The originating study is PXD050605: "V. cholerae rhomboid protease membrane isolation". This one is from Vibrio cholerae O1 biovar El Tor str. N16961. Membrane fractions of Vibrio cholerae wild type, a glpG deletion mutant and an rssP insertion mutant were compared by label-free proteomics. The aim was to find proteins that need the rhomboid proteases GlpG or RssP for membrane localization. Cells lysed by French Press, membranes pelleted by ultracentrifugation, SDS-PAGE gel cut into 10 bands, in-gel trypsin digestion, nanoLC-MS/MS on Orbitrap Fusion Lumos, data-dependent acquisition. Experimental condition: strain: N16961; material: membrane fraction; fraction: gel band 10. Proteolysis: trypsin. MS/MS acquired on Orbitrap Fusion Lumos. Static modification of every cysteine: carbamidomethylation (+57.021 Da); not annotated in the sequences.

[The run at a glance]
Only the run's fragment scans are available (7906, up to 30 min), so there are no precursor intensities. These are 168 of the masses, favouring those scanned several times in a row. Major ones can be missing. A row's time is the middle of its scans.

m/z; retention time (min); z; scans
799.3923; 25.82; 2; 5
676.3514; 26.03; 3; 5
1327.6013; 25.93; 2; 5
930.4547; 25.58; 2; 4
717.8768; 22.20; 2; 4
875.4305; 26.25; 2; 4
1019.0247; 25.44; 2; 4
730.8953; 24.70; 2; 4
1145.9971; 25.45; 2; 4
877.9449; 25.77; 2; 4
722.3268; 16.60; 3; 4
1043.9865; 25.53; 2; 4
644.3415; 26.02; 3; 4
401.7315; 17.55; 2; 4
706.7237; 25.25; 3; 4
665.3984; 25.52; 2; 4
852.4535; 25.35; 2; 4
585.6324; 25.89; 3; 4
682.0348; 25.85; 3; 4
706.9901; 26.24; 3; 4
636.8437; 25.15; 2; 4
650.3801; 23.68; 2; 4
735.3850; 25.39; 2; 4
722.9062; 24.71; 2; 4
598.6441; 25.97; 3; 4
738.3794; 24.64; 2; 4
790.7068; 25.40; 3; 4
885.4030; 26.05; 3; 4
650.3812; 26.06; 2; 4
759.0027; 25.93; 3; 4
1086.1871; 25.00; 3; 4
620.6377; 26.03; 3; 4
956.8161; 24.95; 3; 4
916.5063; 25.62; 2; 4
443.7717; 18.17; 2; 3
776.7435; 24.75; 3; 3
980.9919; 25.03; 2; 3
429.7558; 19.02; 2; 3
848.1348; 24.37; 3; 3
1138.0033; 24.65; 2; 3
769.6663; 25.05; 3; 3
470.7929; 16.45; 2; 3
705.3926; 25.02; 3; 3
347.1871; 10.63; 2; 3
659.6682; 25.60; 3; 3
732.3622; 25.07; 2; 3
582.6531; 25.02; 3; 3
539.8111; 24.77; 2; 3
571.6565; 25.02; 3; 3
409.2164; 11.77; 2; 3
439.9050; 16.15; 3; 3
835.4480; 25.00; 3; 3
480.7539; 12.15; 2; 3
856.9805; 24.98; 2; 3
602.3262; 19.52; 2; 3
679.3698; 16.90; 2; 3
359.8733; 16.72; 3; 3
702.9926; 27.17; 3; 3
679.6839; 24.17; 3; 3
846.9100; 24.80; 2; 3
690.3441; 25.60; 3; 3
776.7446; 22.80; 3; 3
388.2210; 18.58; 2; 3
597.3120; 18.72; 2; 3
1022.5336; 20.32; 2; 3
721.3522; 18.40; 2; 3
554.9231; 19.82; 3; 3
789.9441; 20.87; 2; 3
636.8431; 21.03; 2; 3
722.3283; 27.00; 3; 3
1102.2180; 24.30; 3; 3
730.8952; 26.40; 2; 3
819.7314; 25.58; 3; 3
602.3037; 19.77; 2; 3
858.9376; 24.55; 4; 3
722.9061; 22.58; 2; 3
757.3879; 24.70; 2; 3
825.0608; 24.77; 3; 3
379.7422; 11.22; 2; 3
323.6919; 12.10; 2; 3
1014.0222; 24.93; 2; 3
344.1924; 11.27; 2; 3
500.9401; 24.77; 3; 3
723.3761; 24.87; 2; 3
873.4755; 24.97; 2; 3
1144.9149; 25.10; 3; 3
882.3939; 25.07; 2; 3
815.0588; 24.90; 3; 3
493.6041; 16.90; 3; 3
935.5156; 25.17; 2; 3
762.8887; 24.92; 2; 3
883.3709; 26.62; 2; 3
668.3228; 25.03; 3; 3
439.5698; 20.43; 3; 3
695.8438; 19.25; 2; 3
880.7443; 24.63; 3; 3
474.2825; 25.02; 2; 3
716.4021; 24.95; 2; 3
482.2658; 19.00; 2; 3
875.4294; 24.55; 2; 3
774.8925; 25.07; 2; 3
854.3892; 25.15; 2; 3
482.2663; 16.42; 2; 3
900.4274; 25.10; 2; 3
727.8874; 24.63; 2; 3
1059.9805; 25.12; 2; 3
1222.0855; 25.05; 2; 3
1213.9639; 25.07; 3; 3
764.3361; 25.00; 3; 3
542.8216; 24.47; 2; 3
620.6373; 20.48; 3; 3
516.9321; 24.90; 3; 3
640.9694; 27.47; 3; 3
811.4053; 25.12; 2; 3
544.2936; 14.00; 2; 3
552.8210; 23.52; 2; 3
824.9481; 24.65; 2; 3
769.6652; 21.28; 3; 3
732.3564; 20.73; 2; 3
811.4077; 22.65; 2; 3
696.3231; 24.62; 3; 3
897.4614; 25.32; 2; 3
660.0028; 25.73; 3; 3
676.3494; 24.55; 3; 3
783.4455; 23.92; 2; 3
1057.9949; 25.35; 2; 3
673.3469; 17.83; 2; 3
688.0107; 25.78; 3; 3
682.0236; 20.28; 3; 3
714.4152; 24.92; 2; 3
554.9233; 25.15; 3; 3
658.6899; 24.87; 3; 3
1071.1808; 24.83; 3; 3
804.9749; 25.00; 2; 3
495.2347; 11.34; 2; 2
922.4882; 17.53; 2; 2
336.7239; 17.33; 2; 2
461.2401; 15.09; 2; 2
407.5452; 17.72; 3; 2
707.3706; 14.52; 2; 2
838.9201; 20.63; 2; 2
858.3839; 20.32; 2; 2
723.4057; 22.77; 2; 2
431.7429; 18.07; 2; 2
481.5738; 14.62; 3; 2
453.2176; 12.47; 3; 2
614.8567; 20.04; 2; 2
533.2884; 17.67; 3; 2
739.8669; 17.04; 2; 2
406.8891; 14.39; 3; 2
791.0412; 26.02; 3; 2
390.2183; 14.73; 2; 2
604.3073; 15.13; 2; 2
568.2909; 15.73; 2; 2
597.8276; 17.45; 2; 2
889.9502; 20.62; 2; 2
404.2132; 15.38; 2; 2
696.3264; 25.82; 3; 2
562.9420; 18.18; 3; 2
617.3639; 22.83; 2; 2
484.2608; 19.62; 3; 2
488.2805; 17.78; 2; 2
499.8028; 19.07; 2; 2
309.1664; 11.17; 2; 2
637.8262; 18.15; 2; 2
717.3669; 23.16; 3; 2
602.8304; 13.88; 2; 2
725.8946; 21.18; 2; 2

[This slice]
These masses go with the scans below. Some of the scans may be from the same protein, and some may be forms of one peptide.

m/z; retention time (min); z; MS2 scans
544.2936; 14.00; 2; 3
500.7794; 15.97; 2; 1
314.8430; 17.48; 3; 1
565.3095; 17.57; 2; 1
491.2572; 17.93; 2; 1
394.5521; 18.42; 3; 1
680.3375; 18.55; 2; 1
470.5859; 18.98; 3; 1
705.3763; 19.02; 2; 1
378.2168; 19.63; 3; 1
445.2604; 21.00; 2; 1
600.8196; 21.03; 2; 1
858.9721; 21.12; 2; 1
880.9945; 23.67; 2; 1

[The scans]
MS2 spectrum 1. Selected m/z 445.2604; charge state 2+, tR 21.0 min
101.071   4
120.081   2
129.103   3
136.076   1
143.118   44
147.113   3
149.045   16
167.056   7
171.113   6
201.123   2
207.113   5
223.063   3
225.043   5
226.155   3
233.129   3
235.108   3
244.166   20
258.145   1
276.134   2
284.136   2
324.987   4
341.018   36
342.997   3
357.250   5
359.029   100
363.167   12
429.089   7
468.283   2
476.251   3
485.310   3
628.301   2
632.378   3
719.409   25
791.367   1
Top candidate: GISFQLPK (prob. 0.99)
Protein: Acyl protein synthase/acyl-CoA reductase RfbN (VC_0251, Q9KV99)
Interpreted peaks:
a2: 143.118
y6: 719.409
y2: 244.166
int(SFQ): 363.167
b2: 171.113
y3: 357.250
immonium Q: 101.071
y5: 632.378
int(ISFQ): 476.251
y4: 485.310
y2-H2O: 226.155
y1: 147.113
y1-H2O: 129.103
y4-NH3: 468.283
immonium F: 120.081
b3: 258.145

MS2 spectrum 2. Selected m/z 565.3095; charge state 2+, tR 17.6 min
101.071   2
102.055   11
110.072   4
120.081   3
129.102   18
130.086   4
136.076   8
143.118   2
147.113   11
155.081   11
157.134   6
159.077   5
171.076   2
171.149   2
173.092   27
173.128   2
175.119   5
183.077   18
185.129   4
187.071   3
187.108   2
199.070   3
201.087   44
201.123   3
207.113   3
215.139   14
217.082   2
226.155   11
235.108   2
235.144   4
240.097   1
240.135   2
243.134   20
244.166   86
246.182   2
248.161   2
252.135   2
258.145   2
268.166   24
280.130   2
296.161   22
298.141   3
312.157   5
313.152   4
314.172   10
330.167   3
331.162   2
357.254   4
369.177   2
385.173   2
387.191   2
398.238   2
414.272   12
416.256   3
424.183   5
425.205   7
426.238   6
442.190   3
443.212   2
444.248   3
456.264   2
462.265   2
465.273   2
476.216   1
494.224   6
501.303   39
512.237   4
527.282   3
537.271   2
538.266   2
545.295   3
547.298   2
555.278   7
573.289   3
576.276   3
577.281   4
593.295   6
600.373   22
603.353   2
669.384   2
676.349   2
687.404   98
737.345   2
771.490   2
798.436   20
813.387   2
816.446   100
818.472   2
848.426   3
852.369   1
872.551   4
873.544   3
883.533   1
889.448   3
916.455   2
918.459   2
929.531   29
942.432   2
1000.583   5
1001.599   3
Top candidate: EAIESVSGLPK (prob. 0.99)
Protein: Acyl protein synthase/acyl-CoA reductase RfbN (VC_0251, Q9KV99)
Interpreted peaks:
y8: 816.446
y7: 687.404
y2: 244.166
b2: 201.087
y5: 501.303
y9: 929.531
a2: 173.092
int(GLP): 268.166
y6: 600.373
b3-H2O: 296.161
y8-H2O: 798.436
int(IE): 243.134
b2-H2O: 183.077
y1-H2O: 129.102
int(IE-CO): 215.139
y4: 414.272
y2-H2O: 226.155
a1: 102.055
y1: 147.113
b3: 314.172
b4-H2O: 425.205
int(AI-CO): 157.134
int(IES-H2O): 312.157
int(AI): 185.129
y1-NH3: 130.086
b5-H2O: 512.237
int(ES-H2O): 199.070
int(IES): 330.167
y9-H2O++: 456.264
b4: 443.212
int(SGL-H2O): 240.135
int(SGL): 258.145
int(SV): 187.108
int(SVSG): 331.162
y9++: 465.273
int(ES): 217.082

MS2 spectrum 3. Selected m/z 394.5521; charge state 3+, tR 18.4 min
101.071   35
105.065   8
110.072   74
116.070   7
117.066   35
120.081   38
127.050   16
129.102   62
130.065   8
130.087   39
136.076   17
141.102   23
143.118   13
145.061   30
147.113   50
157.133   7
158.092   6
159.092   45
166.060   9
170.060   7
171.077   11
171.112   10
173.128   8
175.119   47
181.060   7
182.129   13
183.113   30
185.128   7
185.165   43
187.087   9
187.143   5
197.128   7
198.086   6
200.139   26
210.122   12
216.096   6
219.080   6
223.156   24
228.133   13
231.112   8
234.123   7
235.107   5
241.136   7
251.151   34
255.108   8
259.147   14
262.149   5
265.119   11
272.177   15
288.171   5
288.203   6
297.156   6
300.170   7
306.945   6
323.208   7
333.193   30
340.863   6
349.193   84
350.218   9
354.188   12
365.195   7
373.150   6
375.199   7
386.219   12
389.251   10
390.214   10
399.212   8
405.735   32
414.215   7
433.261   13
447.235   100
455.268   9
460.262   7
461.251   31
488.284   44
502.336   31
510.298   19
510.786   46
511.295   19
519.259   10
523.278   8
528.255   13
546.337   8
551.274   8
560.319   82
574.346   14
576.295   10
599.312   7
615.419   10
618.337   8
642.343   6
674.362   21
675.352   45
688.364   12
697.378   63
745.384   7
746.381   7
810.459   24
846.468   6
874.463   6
Top candidate: GSQVIHIGGWK (prob. 0.99)
Protein: Acyl protein synthase/acyl-CoA reductase RfbN (VC_0251, Q9KV99)
Interpreted peaks:
y4: 447.235
y6++: 349.193
y5: 560.319
immonium H: 110.072
y6: 697.378
y1-H2O: 129.102
y1: 147.113
y9-NH3++: 510.786
immonium W: 159.092
y1-NH3: 130.087
a2: 117.066
immonium Q: 101.071
int(IH): 251.151
y7++: 405.735
y2: 333.193
b2: 145.061
int(QV-CO): 200.139
int(IH-CO): 223.156
y7: 810.459
b2-H2O: 127.050
int(QV): 228.133
int(IG-CO): 143.118
y3: 390.214
int(IG): 171.112
y8++: 455.268
int(VIH): 350.218
b3-H2O: 255.108
int(HIGG): 365.195
int(IGGW): 414.215
int(SQ-H2O): 198.086
int(SQ): 216.096

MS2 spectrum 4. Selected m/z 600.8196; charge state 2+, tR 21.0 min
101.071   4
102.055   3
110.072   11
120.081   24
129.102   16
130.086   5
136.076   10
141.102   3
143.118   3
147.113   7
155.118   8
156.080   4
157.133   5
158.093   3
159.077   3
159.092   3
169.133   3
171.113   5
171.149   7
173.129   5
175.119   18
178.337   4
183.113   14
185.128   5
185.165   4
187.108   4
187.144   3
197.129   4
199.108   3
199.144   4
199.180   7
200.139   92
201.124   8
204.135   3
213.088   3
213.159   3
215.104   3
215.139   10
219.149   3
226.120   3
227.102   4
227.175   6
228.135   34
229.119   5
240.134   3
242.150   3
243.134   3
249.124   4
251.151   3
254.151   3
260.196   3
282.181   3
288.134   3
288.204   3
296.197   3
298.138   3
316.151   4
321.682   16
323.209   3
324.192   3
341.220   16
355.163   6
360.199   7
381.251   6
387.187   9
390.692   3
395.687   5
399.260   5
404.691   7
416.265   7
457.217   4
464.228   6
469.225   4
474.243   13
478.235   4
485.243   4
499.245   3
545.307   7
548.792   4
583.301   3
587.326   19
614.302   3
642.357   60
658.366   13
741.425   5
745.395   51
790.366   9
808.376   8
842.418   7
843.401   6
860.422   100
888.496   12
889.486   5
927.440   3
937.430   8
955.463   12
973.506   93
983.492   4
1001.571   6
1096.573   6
Top candidate: NLLDSALNGQR (prob. 0.99)
Protein: Acyl protein synthase/acyl-CoA reductase RfbN (VC_0251, Q9KV99)
Interpreted peaks:
y8: 860.422
y9: 973.506
a2: 200.139
y7: 745.395
b2: 228.135
y5: 587.326
y1: 175.119
b3: 341.220
y4: 474.243
y6: 658.366
int(LDSA): 387.187
int(LD-CO): 201.124
y8-H2O: 842.418
int(LL-CO): 199.180
y3: 360.199
int(LL): 227.175
y8-NH3: 843.401
int(AL-CO): 157.133
int(AL): 185.128
int(LD): 229.119
y4-NH3: 457.217
immonium Q: 101.071
int(LDS): 316.151
int(SA): 159.077
b3-H2O: 323.209
b3-NH3: 324.192
y1-NH3: 158.093
int(LDS-H2O): 298.138

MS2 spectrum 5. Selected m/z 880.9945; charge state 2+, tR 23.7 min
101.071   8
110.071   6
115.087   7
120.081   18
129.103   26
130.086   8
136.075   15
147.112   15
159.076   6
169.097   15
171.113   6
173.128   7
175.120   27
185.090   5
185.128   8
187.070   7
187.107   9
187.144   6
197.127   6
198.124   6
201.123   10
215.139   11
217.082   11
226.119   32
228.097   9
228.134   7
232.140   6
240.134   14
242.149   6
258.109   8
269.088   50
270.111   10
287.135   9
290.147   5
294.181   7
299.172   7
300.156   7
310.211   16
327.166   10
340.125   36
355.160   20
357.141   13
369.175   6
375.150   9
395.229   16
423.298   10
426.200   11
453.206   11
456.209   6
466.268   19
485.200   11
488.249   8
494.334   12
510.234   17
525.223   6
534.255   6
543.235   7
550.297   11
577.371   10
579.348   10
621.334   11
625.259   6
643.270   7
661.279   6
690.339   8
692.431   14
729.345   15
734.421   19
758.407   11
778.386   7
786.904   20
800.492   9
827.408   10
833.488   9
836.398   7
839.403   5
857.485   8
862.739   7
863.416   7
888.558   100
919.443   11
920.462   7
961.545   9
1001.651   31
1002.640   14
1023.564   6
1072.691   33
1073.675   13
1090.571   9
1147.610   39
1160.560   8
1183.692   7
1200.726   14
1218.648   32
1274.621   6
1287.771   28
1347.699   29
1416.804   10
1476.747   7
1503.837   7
Top candidate: VSASESQALPVLLATFK (prob. 0.99)
Protein: Acyl protein synthase/acyl-CoA reductase RfbN (VC_0251, Q9KV99)
Interpreted peaks:
y8: 888.558
y10: 1072.691
y9: 1001.651
y12: 1287.771
y1-H2O: 129.103
y4: 466.268
immonium F: 120.081
int(LPV): 310.211
y3: 395.229
y1: 147.112
b2-H2O: 169.097
y6: 692.431
y11: 1200.726
b3-H2O: 240.134
int(PVLLA): 494.334
y13: 1416.804
int(LPVL): 423.298
b4-H2O: 327.166
y5: 579.348
b2: 187.107
int(SQA): 287.135
int(SASE): 375.150
immonium Q: 101.071
y1-NH3: 130.086
y11-NH3: 1183.692
y14: 1503.837
y2: 294.181
b6-H2O: 543.235
b5-H2O: 456.209
Further peaks fit a co-eluting peptide: TSPQEAGEQVLAFLDR [z=2] - y1 175.120, y2 290.147, y4 550.297, y5 621.334, y6 734.421, y7 833.488, y8 961.545, y10 1147.610, y11 1218.648

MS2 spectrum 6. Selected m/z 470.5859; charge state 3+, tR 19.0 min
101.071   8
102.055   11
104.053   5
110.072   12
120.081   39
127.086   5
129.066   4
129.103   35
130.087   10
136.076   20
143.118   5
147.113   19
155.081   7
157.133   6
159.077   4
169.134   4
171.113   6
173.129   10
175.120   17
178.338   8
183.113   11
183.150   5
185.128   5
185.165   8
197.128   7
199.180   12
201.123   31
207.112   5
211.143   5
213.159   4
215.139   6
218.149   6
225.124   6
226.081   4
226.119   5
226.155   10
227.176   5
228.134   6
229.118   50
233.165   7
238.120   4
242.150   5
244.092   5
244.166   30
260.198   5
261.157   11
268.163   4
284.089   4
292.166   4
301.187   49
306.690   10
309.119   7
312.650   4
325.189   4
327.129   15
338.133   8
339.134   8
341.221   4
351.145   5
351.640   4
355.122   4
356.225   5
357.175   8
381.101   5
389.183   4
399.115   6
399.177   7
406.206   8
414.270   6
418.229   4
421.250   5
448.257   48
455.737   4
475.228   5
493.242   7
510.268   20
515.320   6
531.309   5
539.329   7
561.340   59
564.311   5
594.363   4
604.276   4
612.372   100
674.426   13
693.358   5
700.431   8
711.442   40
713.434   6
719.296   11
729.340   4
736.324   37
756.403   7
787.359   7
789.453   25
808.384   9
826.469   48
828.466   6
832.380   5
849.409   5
Top candidate: KYNSQDILFGPK (prob. 0.99)
Protein: Acyl protein synthase/acyl-CoA reductase RfbN (VC_0251, Q9KV99)
Interpreted peaks:
y5: 561.340
y3: 301.187
y4: 448.257
immonium F: 120.081
b6: 736.324
y1-H2O: 129.103
y2: 244.166
y7: 789.453
immonium Y: 136.076
y1: 147.113
y6: 674.426
b6-NH3: 719.296
y1-NH3: 130.087
y2-H2O: 226.155
int(QDI): 357.175
immonium Q: 101.071
b3: 406.206
b4: 493.242
b4-H2O: 475.228
b7-NH3: 832.380
b7: 849.409
b2: 292.166
b5-NH3: 604.276
b3-NH3: 389.183
b4-H2O++: 238.120

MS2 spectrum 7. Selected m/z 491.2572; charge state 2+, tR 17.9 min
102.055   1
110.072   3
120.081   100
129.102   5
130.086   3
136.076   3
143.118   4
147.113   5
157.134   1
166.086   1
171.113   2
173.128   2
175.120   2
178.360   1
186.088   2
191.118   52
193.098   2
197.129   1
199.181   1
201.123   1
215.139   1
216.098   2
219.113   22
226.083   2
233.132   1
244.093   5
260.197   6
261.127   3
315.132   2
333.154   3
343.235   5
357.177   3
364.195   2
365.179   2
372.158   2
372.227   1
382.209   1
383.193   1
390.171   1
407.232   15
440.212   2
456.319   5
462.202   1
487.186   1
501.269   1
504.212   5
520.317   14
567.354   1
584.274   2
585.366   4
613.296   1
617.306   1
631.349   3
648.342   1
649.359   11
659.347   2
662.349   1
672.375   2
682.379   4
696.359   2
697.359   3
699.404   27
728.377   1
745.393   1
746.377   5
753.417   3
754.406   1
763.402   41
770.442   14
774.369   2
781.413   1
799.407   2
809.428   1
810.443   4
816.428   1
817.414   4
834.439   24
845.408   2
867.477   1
Top candidate: FANEIM[Oxidation]LK (prob. 0.99)
Protein: Acyl protein synthase/acyl-CoA reductase RfbN (VC_0251, Q9KV99)
Interpreted peaks:
immonium F: 120.081
a2: 191.118
y6: 763.402
y6-CH4SO: 699.404
y7: 834.439
b2: 219.113
y3: 407.232
y7-CH4SO: 770.442
y4: 520.317
y5: 649.359
y2: 260.197
y1: 147.113
int(NE): 244.093
y6-NH3: 746.377
y1-H2O: 129.102
y3-CH4SO: 343.235
int(NEIM[Oxidation]): 504.212
y4-CH4SO: 456.319
y7-NH3: 817.414
int(IM[Oxidation]): 261.127
int(NEI): 357.177
y1-NH3: 130.086
b3: 333.154
y5-H2O: 631.349
int(AN): 186.088
int(NE-CO): 216.098
int(ANE): 315.132
int(EIM[Oxidation]-H2O): 372.158
int(NE-H2O): 226.083
b4: 462.202
int(EIM[Oxidation]): 390.171
y6++: 382.209
int(IM[Oxidation]-CO): 233.132
y6-H2O: 745.393
immonium E: 102.055
y7-H2O: 816.428

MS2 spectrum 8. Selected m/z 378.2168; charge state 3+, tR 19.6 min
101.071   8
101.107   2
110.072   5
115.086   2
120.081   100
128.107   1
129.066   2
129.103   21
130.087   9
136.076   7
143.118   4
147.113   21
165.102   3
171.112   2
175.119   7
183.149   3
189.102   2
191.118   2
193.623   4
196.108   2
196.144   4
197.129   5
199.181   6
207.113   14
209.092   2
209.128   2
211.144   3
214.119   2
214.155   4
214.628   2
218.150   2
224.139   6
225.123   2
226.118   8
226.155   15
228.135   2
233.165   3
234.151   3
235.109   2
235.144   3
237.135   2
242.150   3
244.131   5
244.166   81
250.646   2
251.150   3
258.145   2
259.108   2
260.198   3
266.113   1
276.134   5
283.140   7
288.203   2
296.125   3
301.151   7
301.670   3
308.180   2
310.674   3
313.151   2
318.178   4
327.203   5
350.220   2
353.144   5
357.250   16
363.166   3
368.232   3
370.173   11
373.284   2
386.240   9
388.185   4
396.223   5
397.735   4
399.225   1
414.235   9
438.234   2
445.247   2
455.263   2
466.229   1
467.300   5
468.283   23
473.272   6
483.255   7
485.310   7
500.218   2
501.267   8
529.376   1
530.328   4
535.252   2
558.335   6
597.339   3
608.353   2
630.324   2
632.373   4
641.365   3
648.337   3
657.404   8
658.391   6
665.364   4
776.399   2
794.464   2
Against scan 1, the neutral mass is about 243.12 Da heavier. Recurring here: that scan's y1, y2, y3, y4 and y5. Moved by the same mass: that scan's b2 to 414.235 (b4 here), b3 to 501.267 (b5 here).
Top candidate: DKGISFQLPK (prob. 0.99)
Protein: Acyl protein synthase/acyl-CoA reductase RfbN (VC_0251, Q9KV99)
Interpreted peaks:
immonium F: 120.081
y2: 244.166
y4-NH3: 468.283
y1: 147.113
y1-H2O: 129.103
y3: 357.250
y2-H2O: 226.155
int(SF-CO): 207.113
y1-NH3: 130.087
b4: 414.235
a4: 386.240
b2-H2O: 226.118
b5: 501.267
immonium Q: 101.071
y4: 485.310
b3-H2O: 283.140
b3: 301.151
b5-H2O: 483.255
a5: 473.272
int(FQ): 276.134
b4-H2O: 396.223
b2: 244.131
y4-H2O: 467.300
int(GI-CO): 143.118
int(QL-CO): 214.155
y5: 632.373
int(LP): 211.144
int(LP-CO): 183.149
int(QL): 242.150
b6: 648.337
int(SFQ): 363.166
int(SF): 235.109
int(GI): 171.112
int(GIS): 258.145
b7: 776.399
b8++: 445.247
b6-H2O: 630.324
y5-NH3++: 308.180
immonium K: 101.107

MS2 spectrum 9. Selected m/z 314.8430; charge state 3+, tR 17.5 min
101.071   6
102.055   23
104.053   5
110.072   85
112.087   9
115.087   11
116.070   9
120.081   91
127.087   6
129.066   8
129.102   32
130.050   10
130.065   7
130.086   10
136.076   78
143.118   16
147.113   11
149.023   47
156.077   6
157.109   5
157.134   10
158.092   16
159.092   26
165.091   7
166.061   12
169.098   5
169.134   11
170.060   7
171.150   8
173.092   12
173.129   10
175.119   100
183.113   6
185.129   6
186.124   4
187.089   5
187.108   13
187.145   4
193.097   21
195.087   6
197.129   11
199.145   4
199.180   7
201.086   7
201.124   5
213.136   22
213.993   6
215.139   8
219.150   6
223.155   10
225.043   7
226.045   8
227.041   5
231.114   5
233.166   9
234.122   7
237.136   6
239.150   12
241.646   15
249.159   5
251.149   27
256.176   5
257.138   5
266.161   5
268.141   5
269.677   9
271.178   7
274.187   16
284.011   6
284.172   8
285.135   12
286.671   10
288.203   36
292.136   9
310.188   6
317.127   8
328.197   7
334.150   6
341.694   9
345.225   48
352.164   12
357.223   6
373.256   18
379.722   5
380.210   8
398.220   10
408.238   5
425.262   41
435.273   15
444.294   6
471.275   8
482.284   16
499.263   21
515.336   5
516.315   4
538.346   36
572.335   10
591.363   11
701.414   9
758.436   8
Top candidate: DVHFVGIR (prob. 0.85); alternatively AEFLHGLR (prob. 0.05)
Another sequence also explains some of the peaks.
Protein: D-3-phosphoglycerate dehydrogenase (VC_2481, Q9KP92)
Interpreted peaks, taking the likeliest candidate:
y1: 175.119
immonium F: 120.081
immonium H: 110.072
y3: 345.225
y2: 288.203
y1-NH3: 158.092
a2: 187.108
b3: 352.164
y5: 591.363
immonium R-NH3: 112.087
y3-NH3: 328.197
y2-NH3: 271.178
b3-H2O: 334.150
y4: 444.294
y1-H2O: 157.109

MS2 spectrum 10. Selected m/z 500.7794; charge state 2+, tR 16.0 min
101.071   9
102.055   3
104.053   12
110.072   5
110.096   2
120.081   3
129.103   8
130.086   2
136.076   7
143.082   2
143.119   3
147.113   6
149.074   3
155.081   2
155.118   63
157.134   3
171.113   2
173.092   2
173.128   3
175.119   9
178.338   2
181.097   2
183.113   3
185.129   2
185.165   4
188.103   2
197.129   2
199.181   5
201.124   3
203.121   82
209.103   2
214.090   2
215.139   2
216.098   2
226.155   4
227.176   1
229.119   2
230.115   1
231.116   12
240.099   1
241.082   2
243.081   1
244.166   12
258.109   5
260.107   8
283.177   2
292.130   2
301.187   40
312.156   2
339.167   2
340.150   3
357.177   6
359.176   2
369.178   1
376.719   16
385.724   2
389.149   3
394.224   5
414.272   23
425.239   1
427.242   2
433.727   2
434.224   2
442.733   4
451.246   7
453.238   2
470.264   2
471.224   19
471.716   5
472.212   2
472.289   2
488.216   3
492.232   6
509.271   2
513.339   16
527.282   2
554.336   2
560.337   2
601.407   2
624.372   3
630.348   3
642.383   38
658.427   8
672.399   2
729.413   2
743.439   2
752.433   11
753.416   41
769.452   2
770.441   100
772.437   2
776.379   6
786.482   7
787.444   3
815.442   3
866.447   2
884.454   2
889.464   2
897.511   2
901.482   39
Top candidate: VMQEVLGPK (prob. 0.99)
Protein: Acyl protein synthase/acyl-CoA reductase RfbN (VC_0251, Q9KV99)
Interpreted peaks:
y7: 770.441
a2: 203.121
y7-NH3: 753.416
y3: 301.187
y8: 901.482
y6: 642.383
y4: 414.272
y5: 513.339
y7-H2O++: 376.719
immonium M: 104.053
b2: 231.116
y2: 244.166
y7-H2O: 752.433
immonium Q: 101.071
int(MQ): 260.107
y1-H2O: 129.103
y8++: 451.246
y1: 147.113
int(QEV): 357.177
int(QE): 258.109
y8-NH3++: 442.733
y2-H2O: 226.155
int(EV-CO): 201.124
b4: 488.216
int(MQE): 389.149
y6-H2O: 624.372
int(LG-CO): 143.119
immonium E: 102.055
b3: 359.176
y1-NH3: 130.086
y3-H2O: 283.177
int(GP): 155.081
int(QEV-H2O): 339.167
int(LG): 171.113
int(EV): 229.119
y7++: 385.724
y8-NH3: 884.454
int(QEVL): 470.264
int(QE-H2O): 240.099
int(QE-CO): 230.115

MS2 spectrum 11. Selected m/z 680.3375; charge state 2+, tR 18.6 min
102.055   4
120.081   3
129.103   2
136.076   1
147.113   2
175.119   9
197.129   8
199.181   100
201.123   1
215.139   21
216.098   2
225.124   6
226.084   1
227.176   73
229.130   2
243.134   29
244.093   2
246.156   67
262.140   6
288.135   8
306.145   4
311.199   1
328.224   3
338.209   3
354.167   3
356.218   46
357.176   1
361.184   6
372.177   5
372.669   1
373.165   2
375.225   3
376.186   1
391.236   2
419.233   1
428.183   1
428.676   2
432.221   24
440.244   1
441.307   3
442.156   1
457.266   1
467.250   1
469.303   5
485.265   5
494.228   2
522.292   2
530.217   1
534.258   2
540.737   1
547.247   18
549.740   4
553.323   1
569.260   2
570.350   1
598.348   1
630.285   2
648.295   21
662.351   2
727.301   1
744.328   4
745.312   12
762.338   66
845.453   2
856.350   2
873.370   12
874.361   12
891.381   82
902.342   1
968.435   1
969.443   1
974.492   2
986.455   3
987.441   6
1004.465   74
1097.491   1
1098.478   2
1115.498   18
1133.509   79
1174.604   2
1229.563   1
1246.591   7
Top candidate: LLELENTDADAR (prob. 0.90)
Protein: DUF2802 domain-containing protein (VC_2058, Q9KQE2)
Interpreted peaks:
a2: 199.181
y8: 891.381
y10: 1133.509
y9: 1004.465
b2: 227.176
y2: 246.156
y7: 762.338
b3: 356.218
int(LE): 243.134
y4: 432.221
int(LE-CO): 215.139
y6: 648.295
y10-H2O: 1115.498
y5: 547.247
y8-H2O: 873.370
y7-NH3: 745.312
y8-NH3: 874.361
y1: 175.119
y11: 1246.591
int(LE-H2O): 225.124
y9-NH3: 987.441
y3: 361.184
int(ELE): 372.177
int(LELE): 485.265
b4: 469.303
y7-H2O: 744.328
immonium E: 102.055
a4: 441.307
int(ELE-H2O): 354.167
a3: 328.224
y9-H2O: 986.455
b3-H2O: 338.209
int(EN): 244.093
y6-H2O: 630.285
int(NT): 216.098
y9-NH3++: 494.228
y2-NH3: 229.130
int(EN-H2O): 226.084
y5-NH3: 530.217
b10-NH3: 1097.491
int(LEN): 357.176
b5: 598.348
y7-H2O++: 372.669
a5: 570.350
y11-NH3: 1229.563

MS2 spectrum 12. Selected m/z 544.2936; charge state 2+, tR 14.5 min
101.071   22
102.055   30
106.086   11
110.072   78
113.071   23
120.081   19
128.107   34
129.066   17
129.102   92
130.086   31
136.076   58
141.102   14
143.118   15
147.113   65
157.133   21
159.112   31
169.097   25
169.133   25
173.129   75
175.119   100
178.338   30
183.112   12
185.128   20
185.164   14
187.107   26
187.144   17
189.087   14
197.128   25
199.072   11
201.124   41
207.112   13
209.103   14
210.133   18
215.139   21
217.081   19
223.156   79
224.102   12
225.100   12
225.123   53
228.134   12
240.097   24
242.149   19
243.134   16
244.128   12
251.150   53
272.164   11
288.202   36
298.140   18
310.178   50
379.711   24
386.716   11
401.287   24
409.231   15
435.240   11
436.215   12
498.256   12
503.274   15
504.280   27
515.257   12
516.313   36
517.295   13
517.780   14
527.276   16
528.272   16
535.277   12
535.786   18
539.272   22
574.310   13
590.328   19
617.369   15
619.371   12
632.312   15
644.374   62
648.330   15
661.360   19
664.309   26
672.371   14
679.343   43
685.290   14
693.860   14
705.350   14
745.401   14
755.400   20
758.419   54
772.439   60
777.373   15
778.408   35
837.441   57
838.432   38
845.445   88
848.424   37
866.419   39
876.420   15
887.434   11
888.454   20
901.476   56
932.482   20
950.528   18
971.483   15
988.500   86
Top candidate: VSEQQDIIR (prob. 0.90)
Protein: DUF2802 domain-containing protein (VC_2058, Q9KQE2)
Interpreted peaks:
y1: 175.119
y8: 988.500
y5: 644.374
y6: 772.439
y7: 901.476
y4: 516.313
y2: 288.202
a2: 159.112
immonium E: 102.055
b2: 187.107
b2-H2O: 169.097
y3: 401.287
immonium Q: 101.071
y6-NH3: 755.400
b3-H2O: 298.140
p-NH3++: 535.786
y8-NH3: 971.483
p-H2O++: 535.277
y6++: 386.716

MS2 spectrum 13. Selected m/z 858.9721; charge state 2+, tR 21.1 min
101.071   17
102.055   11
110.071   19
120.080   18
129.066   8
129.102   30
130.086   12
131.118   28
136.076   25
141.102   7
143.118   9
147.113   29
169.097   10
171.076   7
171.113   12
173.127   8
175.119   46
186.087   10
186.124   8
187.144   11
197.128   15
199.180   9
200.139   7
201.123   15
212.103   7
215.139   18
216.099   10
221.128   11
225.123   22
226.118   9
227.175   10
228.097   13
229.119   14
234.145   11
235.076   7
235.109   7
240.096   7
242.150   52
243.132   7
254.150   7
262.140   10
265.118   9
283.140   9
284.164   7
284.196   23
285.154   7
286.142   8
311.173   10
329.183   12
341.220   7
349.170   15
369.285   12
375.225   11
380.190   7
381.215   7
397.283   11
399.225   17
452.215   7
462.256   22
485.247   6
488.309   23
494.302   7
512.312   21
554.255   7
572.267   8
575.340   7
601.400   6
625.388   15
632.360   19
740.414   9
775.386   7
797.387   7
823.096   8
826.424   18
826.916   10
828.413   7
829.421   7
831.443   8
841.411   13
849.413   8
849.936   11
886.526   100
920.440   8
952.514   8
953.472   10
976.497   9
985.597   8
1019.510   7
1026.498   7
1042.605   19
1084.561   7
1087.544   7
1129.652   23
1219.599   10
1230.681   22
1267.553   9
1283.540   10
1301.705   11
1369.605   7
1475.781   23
Top candidate: LQSSATSGVPSTILLDK (prob. 0.99)
Protein: Acyl protein synthase/acyl-CoA reductase RfbN (VC_0251, Q9KV99)
Interpreted peaks:
y8: 886.526
b2: 242.150
y1-H2O: 129.102
y1: 147.113
y11: 1129.652
y4: 488.309
b2-NH3: 225.123
int(PSTIL): 512.312
immonium Q: 101.071
int(PSTI): 399.225
y1-NH3: 130.086
b3: 329.183
y3: 375.225
b3-H2O: 311.173
y2: 262.140
int(PST): 286.142
y9: 985.597
int(GVP): 254.150

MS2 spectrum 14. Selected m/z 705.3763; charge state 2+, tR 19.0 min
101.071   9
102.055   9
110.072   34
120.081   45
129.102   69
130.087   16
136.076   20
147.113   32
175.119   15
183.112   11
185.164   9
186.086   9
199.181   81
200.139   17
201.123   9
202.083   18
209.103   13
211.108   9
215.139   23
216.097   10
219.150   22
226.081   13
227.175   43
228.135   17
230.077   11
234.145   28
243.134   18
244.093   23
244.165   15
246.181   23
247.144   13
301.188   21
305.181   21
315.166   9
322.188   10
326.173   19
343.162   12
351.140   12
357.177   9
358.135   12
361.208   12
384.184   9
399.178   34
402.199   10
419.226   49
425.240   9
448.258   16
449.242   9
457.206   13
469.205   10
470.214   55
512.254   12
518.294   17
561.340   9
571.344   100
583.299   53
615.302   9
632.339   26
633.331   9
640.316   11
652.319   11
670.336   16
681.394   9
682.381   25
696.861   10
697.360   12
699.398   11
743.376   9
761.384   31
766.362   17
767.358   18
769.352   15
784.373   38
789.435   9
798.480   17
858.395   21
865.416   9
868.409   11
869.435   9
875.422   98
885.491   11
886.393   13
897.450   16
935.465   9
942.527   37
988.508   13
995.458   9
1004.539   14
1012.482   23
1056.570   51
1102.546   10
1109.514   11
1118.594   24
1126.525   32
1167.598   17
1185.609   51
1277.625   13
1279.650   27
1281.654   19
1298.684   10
The same neutral mass as scan 6, at another charge and at about the same time. Shared peaks include scan 6's y1, y2, y3, y4, y5 and y7.
Top candidate: KYNSQDILFGPK (prob. 0.90)
Protein: Acyl protein synthase/acyl-CoA reductase RfbN (VC_0251, Q9KV99)
Interpreted peaks:
y1-H2O: 129.102
immonium F: 120.081
y1: 147.113
y10: 1118.594
y3: 301.188
immonium Y: 136.076
y11: 1281.654
y4: 448.258
y1-NH3: 130.087
y2: 244.165
y9: 1004.539
p-NH3++ isotope: 697.360
p-NH3++: 696.861
y5: 561.340
y7: 789.435
immonium Q: 101.071

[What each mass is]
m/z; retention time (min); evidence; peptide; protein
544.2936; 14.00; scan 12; VSEQQDIIR; DUF2802 domain-containing protein (Q9KQE2)
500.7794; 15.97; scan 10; VMQEVLGPK; Acyl protein synthase/acyl-CoA reductase RfbN (Q9KV99)
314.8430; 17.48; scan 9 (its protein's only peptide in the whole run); DVHFVGIR; D-3-phosphoglycerate dehydrogenase (Q9KP92) (rests on one peptide)
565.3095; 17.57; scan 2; EAIESVSGLPK; Acyl protein synthase/acyl-CoA reductase RfbN (Q9KV99)
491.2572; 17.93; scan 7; FANEIM[Oxidation]LK; Acyl protein synthase/acyl-CoA reductase RfbN (Q9KV99)
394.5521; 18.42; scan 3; GSQVIHIGGWK; Acyl protein synthase/acyl-CoA reductase RfbN (Q9KV99)
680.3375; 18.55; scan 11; LLELENTDADAR; DUF2802 domain-containing protein (Q9KQE2)
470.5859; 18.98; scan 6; KYNSQDILFGPK; Acyl protein synthase/acyl-CoA reductase RfbN (Q9KV99)
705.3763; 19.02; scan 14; KYNSQDILFGPK; Acyl protein synthase/acyl-CoA reductase RfbN (Q9KV99)
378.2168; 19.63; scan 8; DKGISFQLPK; Acyl protein synthase/acyl-CoA reductase RfbN (Q9KV99)
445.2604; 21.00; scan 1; GISFQLPK; Acyl protein synthase/acyl-CoA reductase RfbN (Q9KV99)
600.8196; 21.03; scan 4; NLLDSALNGQR; Acyl protein synthase/acyl-CoA reductase RfbN (Q9KV99)
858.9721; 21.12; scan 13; LQSSATSGVPSTILLDK; Acyl protein synthase/acyl-CoA reductase RfbN (Q9KV99)
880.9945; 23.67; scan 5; VSASESQALPVLLATFK; Acyl protein synthase/acyl-CoA reductase RfbN (Q9KV99)

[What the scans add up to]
- Scans 1, 2, 3, 4, 5, 6, 7, 8, 10, 13 and 14: 10 peptides of Acyl protein synthase/acyl-CoA reductase RfbN (VC_0251, Q9KV99). These scans cover residues 94-110, 123-131, 219-239, 470-480, 535-551, 602-624 and 781-788 of its 825 residues.
- Scans 11 and 12: 2 peptides of DUF2802 domain-containing protein (VC_2058, Q9KQE2). These scans cover residues 81-89 and 95-106 of its 167 residues.